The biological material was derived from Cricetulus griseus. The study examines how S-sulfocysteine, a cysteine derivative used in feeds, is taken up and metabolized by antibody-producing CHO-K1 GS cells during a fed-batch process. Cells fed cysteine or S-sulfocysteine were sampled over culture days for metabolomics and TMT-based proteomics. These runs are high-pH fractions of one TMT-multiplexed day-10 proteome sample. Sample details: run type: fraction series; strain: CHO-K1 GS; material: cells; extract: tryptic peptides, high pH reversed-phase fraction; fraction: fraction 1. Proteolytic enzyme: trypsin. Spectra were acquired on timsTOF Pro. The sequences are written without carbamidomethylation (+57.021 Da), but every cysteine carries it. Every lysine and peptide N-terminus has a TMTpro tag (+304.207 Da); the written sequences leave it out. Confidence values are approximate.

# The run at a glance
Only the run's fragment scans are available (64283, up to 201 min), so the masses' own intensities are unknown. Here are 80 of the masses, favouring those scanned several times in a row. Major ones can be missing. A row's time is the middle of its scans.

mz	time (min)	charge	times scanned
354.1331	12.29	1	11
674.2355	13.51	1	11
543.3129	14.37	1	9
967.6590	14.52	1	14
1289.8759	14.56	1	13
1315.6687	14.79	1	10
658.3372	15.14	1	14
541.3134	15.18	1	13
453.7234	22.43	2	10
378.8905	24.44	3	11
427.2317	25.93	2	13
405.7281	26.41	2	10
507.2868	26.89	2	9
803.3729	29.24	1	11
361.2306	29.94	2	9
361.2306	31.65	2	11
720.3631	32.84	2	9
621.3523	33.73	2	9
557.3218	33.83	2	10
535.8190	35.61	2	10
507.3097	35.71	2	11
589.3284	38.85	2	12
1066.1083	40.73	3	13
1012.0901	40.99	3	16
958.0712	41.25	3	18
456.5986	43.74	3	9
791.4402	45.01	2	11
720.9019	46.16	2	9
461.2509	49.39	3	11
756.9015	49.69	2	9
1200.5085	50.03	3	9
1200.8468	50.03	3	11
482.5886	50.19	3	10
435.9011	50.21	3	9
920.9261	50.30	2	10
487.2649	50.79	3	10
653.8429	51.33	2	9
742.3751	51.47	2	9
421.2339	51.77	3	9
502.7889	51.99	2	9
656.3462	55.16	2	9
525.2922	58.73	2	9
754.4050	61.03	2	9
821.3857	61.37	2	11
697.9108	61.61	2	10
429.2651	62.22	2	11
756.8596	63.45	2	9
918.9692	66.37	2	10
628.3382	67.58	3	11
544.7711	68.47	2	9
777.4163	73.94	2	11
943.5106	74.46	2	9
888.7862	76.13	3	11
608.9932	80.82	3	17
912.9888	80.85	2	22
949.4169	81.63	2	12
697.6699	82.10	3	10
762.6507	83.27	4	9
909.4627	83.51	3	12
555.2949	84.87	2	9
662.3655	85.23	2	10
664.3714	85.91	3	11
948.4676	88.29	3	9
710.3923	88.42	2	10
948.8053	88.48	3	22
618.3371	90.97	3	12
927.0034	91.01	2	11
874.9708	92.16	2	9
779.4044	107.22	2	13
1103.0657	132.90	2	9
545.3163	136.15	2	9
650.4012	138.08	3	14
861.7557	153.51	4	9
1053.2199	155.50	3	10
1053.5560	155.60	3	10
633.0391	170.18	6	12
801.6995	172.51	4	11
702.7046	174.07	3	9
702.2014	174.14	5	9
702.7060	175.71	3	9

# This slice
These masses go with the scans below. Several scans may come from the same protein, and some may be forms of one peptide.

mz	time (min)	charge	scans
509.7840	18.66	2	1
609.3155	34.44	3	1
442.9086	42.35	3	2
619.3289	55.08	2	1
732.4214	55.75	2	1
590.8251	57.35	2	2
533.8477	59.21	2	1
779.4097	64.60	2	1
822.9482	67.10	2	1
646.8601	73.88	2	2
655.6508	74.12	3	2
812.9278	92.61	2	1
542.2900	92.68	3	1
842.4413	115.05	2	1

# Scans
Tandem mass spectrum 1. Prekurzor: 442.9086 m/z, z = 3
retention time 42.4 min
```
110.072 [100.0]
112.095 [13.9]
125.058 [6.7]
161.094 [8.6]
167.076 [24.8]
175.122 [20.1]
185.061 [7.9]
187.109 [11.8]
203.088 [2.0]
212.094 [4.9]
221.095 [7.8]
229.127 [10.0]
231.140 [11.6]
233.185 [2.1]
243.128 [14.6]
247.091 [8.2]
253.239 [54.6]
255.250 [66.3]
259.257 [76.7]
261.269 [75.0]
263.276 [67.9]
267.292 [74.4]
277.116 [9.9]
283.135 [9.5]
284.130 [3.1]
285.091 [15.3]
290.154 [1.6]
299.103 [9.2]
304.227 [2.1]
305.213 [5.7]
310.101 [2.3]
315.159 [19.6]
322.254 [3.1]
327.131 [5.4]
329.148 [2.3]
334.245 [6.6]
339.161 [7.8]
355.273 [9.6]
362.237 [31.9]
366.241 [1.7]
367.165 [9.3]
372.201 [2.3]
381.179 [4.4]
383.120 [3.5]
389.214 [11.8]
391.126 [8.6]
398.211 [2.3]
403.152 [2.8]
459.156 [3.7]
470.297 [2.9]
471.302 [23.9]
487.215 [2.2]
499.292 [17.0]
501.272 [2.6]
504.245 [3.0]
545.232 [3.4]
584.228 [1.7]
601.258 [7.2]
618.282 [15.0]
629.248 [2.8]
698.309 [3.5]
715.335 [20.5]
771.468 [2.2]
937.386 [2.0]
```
Interpreted peaks: 175.122 [y1+], 389.214 [y3+], 504.245 [y4+], 618.282 [y5+], 715.335 [y6+], 362.237 [b1+], 499.292 [b2+], 487.215 [y4-NH3+], 601.258 [y5-NH3+], 698.309 [y6-NH3+], 334.245 [a1+], 471.302 [a2+], 327.131 [internal PND], 329.148 [internal NDV], 110.072 [H immonium], 305.213 [tag ion]
Leading candidate: GHIPNDVDR
Reliability: 99%

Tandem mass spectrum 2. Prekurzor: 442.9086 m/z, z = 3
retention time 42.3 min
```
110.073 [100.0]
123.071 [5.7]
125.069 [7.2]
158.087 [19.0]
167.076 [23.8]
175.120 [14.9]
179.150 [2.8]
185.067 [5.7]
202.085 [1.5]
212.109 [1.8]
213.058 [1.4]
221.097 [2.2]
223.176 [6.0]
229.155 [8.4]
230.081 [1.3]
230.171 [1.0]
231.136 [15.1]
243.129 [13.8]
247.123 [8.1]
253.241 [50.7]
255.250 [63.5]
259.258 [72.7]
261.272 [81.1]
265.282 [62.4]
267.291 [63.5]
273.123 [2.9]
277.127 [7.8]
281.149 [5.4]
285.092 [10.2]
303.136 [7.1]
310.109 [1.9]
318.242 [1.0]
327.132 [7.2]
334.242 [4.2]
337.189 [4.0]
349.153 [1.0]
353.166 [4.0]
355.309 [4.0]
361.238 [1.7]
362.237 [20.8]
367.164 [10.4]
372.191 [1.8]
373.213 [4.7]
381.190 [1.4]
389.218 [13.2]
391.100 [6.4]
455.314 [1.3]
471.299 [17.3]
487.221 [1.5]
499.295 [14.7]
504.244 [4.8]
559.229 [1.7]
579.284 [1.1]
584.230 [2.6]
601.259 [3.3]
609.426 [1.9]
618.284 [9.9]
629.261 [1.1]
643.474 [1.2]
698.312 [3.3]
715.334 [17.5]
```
The same precursor as scan 1 and at about the same time. Recurring here: that scan's b1+, b2+, y1+, y3+, y4+, y5+ and y6+.
Interpreted peaks: 175.120 [y1+], 389.218 [y3+], 504.244 [y4+], 618.284 [y5+], 715.334 [y6+], 362.237 [b1+], 499.295 [b2+], 273.123 [y2-NH3+], 372.191 [y3-NH3+], 487.221 [y4-NH3+], 601.259 [y5-NH3+], 698.312 [y6-NH3+], 334.242 [a1+], 471.299 [a2+], 327.132 [internal PND], 110.073 [H immonium]
Leading candidate: GHIPNDVDR
Reliability: 99%

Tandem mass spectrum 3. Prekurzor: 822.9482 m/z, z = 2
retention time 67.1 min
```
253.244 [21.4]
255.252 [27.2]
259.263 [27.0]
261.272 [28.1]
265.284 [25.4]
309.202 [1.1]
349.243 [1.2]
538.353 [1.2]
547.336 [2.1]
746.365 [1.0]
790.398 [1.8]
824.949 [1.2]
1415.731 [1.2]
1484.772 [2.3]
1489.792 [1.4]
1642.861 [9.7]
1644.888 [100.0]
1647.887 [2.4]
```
Interpreted peaks: 538.353 [y2+], 547.336 [b2+], 1644.888 [precursor+]
Leading candidate: LETQTDDSK
Reliability: 90%

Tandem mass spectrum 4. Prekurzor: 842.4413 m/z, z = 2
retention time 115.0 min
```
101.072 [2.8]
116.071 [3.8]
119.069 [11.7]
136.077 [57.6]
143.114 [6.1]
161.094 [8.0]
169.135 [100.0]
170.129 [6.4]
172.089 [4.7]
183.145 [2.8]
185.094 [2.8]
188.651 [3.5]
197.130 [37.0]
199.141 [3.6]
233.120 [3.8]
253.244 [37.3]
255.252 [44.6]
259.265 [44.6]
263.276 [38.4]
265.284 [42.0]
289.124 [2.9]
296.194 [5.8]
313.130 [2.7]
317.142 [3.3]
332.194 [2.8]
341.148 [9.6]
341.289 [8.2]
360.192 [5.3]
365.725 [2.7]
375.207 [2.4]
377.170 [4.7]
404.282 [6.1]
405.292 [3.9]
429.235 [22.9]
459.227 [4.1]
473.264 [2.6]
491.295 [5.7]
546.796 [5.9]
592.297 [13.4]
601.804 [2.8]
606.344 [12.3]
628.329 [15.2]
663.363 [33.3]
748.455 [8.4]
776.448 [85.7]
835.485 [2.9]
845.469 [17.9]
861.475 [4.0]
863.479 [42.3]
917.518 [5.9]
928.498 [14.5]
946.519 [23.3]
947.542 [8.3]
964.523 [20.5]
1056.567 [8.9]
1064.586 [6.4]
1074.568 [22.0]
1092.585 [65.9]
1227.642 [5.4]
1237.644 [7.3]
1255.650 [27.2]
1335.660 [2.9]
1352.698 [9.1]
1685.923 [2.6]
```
Interpreted peaks: 429.235 [y4+], 592.297 [y5+], 404.282 [b1+], 606.344 [b3+], 663.363 [b4+], 776.448 [b5+], 863.479 [b6+], 964.523 [b7+], 1092.585 [b8+], 1255.650 [b9+], 1352.698 [b10+], 845.469 [b6-H2O+], 946.519 [b7-H2O+], 1074.568 [b8-H2O+], 1237.644 [b9-H2O+], 748.455 [a5+], 835.485 [a6+], 1064.586 [a8+], 169.135 [internal PV-CO], 197.130 [internal PV], 296.194 [internal PVV], 360.192 [internal YPV], 101.072 [Q immonium], 136.077 [Y immonium]
Leading candidate: VSDGISTQYPVVD
Reliability: 99%

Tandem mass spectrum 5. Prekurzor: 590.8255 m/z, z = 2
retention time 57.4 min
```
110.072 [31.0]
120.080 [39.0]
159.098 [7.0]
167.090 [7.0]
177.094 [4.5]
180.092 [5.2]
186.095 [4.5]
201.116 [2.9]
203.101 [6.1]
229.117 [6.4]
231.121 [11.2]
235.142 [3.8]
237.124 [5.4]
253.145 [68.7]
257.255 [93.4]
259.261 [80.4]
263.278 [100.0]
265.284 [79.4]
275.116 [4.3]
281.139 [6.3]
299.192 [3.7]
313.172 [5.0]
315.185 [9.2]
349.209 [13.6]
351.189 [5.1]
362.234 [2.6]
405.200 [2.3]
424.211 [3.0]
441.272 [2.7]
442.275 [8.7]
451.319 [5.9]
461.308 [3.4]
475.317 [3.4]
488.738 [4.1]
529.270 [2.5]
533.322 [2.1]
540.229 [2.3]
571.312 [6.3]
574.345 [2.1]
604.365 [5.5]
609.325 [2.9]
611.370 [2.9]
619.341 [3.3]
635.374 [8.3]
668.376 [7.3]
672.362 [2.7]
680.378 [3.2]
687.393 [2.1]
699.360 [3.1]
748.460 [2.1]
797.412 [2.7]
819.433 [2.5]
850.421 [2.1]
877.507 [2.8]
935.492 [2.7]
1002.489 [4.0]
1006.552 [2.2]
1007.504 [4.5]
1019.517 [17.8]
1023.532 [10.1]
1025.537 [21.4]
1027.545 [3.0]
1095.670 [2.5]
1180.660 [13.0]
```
Interpreted peaks: 819.433 [y7+], 362.234 [b1+], 461.308 [b2+], 635.374 [b4+], 748.460 [b5+], 877.507 [b6+], 1006.552 [b7+], 529.270 [y4-NH3+], 1180.660 [precursor+]
Leading candidate: GVSSLEER
Reliability: 75%

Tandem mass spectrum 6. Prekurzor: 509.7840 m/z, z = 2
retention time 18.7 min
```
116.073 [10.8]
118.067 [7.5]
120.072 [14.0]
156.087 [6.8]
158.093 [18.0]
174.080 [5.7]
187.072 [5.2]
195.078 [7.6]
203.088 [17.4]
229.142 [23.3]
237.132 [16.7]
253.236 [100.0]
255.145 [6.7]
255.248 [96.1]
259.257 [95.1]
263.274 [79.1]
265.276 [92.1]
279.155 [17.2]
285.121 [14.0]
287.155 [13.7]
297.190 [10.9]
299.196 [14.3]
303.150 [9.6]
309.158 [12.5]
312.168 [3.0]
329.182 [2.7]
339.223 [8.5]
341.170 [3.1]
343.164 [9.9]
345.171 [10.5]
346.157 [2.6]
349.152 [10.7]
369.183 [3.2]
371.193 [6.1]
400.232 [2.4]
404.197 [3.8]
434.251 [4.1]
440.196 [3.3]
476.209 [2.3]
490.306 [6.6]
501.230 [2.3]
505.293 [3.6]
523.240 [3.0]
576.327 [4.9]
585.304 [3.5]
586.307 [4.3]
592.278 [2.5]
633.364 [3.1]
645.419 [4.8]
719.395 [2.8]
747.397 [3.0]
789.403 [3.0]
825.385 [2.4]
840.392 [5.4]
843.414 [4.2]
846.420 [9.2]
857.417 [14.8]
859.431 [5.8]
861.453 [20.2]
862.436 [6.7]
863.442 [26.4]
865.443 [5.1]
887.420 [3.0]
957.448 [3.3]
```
Interpreted peaks: 585.304 [y6+], 434.251 [b1+], 505.293 [b2+], 576.327 [b3+], 633.364 [b4+], 747.397 [b5+], 158.093 [y1-NH3+], 255.145 [y2-NH3+], 369.183 [y3-NH3+], 719.395 [a5+]
Leading candidate: EAAGNPR
Reliability: 90%

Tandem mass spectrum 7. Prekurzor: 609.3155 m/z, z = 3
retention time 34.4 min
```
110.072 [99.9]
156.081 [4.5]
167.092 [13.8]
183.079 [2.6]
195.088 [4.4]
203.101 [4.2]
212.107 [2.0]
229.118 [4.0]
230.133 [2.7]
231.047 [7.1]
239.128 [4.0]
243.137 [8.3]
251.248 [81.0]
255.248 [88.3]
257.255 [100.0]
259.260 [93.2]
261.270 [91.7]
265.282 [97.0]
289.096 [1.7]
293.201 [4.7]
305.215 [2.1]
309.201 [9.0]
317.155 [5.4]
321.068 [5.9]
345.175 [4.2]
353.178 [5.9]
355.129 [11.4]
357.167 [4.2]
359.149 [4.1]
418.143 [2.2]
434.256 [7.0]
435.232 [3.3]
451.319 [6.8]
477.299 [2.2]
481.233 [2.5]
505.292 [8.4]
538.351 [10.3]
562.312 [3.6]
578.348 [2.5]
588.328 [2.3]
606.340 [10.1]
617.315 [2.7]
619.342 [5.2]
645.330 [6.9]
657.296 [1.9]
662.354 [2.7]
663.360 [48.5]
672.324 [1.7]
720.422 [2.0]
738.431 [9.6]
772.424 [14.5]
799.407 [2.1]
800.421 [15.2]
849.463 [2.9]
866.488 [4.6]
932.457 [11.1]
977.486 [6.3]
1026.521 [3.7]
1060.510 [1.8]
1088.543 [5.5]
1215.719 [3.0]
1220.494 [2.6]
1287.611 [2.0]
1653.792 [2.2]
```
Interpreted peaks: 451.319 [y1+], 538.351 [y2+], 738.431 [y4+], 866.488 [y5+], 1026.521 [y6+], 434.256 [b1+], 505.292 [b2+], 606.340 [b3+], 663.360 [b4+], 800.421 [b5+], 720.422 [y4-H2O+], 849.463 [y5-NH3+], 588.328 [b3-H2O+], 477.299 [a2+], 578.348 [a3+], 772.424 [a5+], 110.072 [H immonium], 305.215 [tag ion]
Leading candidate: EATGHCQEASK
Reliability: 99%

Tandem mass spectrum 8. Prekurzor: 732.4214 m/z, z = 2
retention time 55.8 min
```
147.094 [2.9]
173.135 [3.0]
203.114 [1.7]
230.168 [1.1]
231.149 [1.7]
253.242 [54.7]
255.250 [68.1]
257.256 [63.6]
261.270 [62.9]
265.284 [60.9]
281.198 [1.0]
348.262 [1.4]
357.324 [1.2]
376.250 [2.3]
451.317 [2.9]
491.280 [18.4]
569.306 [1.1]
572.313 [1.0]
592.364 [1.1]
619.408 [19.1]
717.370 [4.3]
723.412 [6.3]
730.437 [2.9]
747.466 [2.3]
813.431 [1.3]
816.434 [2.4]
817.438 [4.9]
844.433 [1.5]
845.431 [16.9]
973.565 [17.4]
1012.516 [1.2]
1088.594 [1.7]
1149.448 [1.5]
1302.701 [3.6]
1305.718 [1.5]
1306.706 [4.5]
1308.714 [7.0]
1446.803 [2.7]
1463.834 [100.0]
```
Interpreted peaks: 451.317 [y1+], 619.408 [y3+], 747.466 [y4+], 973.565 [y6+], 1088.594 [y7+], 376.250 [b1+], 491.280 [b2+], 717.370 [b4+], 845.431 [b5+], 730.437 [y4-NH3+], 348.262 [a1+], 817.438 [a5+], 723.412 [precursor-H2O++], 1463.834 [precursor+]
Leading candidate: ADPEQPAK
Reliability: 98%

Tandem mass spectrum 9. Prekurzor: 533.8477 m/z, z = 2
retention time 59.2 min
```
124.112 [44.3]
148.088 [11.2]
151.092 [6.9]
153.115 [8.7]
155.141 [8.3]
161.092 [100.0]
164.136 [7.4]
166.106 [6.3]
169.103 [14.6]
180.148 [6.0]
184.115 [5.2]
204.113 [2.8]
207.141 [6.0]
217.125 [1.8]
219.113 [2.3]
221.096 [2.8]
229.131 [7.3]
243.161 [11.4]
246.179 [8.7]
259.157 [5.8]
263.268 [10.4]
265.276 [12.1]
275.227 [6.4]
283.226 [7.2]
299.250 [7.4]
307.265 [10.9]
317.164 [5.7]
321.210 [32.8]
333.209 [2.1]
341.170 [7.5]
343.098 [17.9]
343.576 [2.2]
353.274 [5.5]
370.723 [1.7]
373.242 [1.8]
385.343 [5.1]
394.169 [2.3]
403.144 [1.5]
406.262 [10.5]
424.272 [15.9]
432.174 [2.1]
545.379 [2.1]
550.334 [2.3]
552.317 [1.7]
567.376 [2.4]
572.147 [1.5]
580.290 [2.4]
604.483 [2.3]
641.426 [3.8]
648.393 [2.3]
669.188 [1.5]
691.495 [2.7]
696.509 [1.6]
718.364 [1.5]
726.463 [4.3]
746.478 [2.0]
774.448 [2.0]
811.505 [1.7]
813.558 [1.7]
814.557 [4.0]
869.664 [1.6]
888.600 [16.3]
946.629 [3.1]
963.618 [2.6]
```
Interpreted peaks: nothing assigned
Leading candidate: unidentified

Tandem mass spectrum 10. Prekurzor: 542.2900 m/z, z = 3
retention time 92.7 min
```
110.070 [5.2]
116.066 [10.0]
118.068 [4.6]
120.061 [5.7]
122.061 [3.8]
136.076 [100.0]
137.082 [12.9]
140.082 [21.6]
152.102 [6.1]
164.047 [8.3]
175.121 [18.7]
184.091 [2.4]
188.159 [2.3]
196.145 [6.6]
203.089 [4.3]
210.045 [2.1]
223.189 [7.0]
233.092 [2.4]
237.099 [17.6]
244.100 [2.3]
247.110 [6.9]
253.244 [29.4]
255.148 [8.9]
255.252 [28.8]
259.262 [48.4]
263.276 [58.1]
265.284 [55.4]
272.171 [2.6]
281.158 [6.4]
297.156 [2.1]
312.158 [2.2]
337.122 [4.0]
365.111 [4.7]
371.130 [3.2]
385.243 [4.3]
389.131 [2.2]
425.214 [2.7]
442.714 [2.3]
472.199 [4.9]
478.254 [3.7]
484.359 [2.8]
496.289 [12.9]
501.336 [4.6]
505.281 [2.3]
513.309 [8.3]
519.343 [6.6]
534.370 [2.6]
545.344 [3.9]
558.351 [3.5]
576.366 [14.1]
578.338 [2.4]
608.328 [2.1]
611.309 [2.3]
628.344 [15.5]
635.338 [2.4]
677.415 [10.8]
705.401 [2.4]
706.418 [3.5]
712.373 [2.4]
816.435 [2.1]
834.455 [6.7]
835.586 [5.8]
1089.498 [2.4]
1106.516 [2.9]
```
Interpreted peaks: 175.121 [y1+], 272.171 [y2+], 513.309 [y4+], 628.344 [y5+], 1106.516 [y9+], 519.343 [b2+], 576.366 [b3+], 705.401 [b4+], 834.455 [b5+], 255.148 [y2-NH3+], 496.289 [y4-NH3+], 611.309 [y5-NH3+], 1089.498 [y9-NH3+], 501.336 [b2-H2O+], 558.351 [b3-H2O+], 816.435 [b5-H2O+], 677.415 [a4+], 136.076 [Y immonium]
Leading candidate: ITGEEYDQLPR
Reliability: 99%

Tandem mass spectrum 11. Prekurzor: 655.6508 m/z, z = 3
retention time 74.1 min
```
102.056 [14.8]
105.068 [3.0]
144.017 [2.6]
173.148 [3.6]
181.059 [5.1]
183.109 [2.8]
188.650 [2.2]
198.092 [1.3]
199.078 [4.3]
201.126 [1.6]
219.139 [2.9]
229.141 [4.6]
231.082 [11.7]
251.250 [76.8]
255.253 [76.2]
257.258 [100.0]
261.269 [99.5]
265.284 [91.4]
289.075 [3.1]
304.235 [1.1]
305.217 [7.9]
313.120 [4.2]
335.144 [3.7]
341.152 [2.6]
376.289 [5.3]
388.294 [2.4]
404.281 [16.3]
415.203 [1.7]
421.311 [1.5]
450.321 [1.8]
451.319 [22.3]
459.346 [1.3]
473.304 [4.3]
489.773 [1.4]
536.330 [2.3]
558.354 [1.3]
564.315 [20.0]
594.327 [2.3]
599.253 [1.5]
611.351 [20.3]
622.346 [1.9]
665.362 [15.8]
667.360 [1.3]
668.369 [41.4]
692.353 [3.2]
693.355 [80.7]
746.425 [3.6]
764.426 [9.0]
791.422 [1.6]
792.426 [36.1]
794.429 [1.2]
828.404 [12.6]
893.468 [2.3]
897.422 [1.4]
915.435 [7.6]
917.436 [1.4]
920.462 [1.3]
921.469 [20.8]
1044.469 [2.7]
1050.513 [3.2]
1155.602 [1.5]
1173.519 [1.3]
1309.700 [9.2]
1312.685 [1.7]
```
Interpreted peaks: 451.319 [y1+], 611.351 [y2+], 668.369 [y3+], 828.404 [y4+], 915.435 [y5+], 1044.469 [y6+], 1173.519 [y7+], 404.281 [b1+], 564.315 [b2+], 693.355 [b3+], 792.426 [b4+], 921.469 [b5+], 1050.513 [b6+], 594.327 [y2-NH3+], 897.422 [y5-H2O+], 376.289 [a1+], 665.362 [a3+], 764.426 [a4+], 893.468 [a5+], 102.056 [E immonium], 305.217 [tag ion]
Leading candidate: VCEVEESCGCK
Reliability: 99%

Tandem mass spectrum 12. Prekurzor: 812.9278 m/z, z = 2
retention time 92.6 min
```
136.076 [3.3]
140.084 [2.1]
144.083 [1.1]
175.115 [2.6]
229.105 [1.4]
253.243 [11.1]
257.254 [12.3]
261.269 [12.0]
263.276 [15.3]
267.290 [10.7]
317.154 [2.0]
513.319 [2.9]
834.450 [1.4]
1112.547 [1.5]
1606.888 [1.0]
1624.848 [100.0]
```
Interpreted peaks: 513.319 [y4+], 834.450 [b5+], 1112.547 [b7+], 1624.848 [precursor+], 136.076 [Y immonium]
Leading candidate: ITGEEYDQLPR
Reliability: 60%

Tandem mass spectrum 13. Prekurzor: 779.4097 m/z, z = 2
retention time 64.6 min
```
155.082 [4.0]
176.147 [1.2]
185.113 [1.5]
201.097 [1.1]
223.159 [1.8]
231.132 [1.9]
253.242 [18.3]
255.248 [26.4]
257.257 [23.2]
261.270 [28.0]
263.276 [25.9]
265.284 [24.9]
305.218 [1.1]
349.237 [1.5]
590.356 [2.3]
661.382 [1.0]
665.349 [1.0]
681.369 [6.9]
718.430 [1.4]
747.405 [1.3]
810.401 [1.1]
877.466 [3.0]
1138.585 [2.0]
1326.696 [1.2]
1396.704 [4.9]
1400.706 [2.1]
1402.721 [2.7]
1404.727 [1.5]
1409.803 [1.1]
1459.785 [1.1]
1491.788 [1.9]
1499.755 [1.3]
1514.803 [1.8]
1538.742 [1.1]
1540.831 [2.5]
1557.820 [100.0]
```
Interpreted peaks: 681.369 [y7+], 810.401 [y8+], 1138.585 [y12+], 590.356 [b3+], 661.382 [b4+], 877.466 [b6+], 1557.820 [precursor+]
Leading candidate: N[Deamidated]GLASEPGPTGPR
Reliability: 75%

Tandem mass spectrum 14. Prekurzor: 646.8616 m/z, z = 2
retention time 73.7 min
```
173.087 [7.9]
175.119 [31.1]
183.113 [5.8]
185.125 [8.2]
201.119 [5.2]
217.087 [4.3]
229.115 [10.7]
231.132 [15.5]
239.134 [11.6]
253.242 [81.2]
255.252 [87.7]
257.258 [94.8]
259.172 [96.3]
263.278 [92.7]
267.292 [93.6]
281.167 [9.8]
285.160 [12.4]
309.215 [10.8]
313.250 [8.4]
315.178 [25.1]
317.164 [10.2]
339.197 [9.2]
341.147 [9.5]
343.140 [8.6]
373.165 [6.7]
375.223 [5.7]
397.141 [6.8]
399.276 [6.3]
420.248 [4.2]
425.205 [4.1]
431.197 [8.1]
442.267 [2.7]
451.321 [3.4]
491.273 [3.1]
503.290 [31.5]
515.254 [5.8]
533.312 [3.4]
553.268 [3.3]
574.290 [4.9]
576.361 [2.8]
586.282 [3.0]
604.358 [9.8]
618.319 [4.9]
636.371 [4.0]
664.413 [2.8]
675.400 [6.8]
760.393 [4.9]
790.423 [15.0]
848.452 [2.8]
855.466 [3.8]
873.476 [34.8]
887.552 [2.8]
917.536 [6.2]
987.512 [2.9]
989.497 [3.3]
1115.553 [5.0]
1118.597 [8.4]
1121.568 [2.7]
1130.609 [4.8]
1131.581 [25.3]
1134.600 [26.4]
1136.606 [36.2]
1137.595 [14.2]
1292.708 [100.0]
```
Interpreted peaks: 175.119 [y1+], 503.290 [y4+], 618.319 [y5+], 760.393 [y7+], 873.476 [y8+], 604.358 [b3+], 675.400 [b4+], 790.423 [b5+], 1118.597 [b8+], 855.466 [y8-H2O+], 987.512 [b7-H2O+], 576.361 [a3+], 1292.708 [precursor+]
Leading candidate: DLAADTNIR
Reliability: 90%

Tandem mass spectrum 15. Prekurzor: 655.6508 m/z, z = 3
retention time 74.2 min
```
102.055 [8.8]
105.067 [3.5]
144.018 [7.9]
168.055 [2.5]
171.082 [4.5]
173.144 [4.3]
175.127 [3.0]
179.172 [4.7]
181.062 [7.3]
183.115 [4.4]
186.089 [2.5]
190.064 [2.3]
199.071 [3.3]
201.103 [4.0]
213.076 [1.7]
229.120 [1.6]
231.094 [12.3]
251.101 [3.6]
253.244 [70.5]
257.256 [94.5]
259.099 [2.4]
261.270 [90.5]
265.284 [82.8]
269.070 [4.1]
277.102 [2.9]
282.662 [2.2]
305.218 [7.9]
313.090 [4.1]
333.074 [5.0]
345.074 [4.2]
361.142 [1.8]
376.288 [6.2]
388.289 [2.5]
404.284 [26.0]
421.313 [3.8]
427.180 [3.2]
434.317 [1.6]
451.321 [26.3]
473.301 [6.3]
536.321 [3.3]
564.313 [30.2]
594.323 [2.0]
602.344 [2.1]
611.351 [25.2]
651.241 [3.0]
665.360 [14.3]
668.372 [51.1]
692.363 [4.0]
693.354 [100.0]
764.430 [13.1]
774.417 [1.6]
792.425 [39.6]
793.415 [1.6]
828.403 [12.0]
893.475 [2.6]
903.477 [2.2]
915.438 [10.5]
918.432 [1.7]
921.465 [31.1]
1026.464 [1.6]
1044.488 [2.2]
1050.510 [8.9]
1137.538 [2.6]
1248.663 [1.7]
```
The same precursor as scan 11 and at about the same time. Shared peaks include that scan's b5+, b6+, y1+, y2+, y3+, y4+, y5+ and y6+.
Interpreted peaks: 451.321 [y1+], 611.351 [y2+], 668.372 [y3+], 828.403 [y4+], 915.438 [y5+], 1044.488 [y6+], 404.284 [b1+], 564.313 [b2+], 693.354 [b3+], 792.425 [b4+], 921.465 [b5+], 1050.510 [b6+], 1137.538 [b7+], 594.323 [y2-NH3+], 1026.464 [y6-H2O+], 774.417 [b4-H2O+], 376.288 [a1+], 536.321 [a2+], 665.360 [a3+], 764.430 [a4+], 893.475 [a5+], 229.120 [internal EV], 102.055 [E immonium]
Leading candidate: VCEVEESCGCK
Reliability: 99%

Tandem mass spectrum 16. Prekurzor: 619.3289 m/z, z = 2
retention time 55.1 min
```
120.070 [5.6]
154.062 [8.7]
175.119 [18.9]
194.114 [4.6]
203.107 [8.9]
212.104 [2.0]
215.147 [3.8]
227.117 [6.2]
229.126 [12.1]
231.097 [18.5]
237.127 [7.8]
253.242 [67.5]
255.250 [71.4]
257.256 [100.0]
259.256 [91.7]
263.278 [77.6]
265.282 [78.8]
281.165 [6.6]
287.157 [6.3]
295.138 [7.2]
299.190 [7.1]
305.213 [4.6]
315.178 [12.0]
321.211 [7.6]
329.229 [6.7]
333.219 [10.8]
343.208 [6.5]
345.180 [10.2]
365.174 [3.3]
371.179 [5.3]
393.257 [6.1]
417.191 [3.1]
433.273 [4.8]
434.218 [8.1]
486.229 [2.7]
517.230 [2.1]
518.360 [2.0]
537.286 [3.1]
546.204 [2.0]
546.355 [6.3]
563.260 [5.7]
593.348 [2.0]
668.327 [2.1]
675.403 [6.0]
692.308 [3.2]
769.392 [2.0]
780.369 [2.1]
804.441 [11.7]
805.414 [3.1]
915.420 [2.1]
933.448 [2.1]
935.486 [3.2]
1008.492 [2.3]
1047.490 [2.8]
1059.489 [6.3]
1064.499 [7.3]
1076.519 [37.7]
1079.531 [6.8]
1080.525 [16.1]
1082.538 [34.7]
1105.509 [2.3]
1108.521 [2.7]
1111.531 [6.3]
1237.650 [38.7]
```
Interpreted peaks: 175.119 [y1+], 434.218 [y3+], 563.260 [y4+], 692.308 [y5+], 433.273 [b1+], 546.355 [b2+], 675.403 [b3+], 804.441 [b4+], 935.486 [b5+], 417.191 [y3-NH3+], 518.360 [a2+], 1237.650 [precursor+], 305.213 [tag ion]
Leading candidate: QIEEMQR
Reliability: 90%

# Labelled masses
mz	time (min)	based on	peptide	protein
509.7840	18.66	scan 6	EAAGNPR	Sgpp1
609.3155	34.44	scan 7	EATGHCQEASK	Deoxynucleoside triphosphate triphosphohydrolase SAMHD1 (A0A8C2M3H4)
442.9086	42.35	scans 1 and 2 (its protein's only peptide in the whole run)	GHIPNDVDR	Lgals8 (rests on one peptide)
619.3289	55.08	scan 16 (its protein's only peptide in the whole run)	QIEEMQR	Ext2 (rests on one peptide)
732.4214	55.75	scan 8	ADPEQPAK	Deoxynucleoside triphosphate triphosphohydrolase SAMHD1 (A0A8C2M3H4)
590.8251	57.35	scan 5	GVSSLEER (uncertain)	Deoxynucleoside triphosphate triphosphohydrolase SAMHD1 (A0A8C2M3H4), if the peptide is right
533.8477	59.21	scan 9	unknown	-
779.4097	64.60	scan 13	N[Deamidated]GLASEPGPTGPR (uncertain)	Sgpp1, if the peptide is right
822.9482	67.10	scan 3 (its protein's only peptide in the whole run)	LETQTDDSK	WD repeat-containing protein 35 (A0A8C2LLH4) (rests on one peptide)
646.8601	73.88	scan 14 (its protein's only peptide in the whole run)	DLAADTNIR	Heatr5a (rests on one peptide)
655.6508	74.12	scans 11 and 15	VCEVEESCGCK	Deoxynucleoside triphosphate triphosphohydrolase SAMHD1 (A0A8C2M3H4)
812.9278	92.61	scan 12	ITGEEYDQLPR (uncertain)	Deoxynucleoside triphosphate triphosphohydrolase SAMHD1 (A0A8C2M3H4), if the peptide is right
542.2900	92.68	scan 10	ITGEEYDQLPR	Deoxynucleoside triphosphate triphosphohydrolase SAMHD1 (A0A8C2M3H4)
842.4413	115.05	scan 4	VSDGISTQYPVVD	Sdha

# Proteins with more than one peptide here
- Scans 7, 8, 10, 11 and 15: 4 peptides of Deoxynucleoside triphosphate triphosphohydrolase SAMHD1 (A0A8C2M3H4). These scans cover residues 40-47, 376-386, 509-519 and 640-650 of its 657 residues. Scans 5 and 12 may belong here too.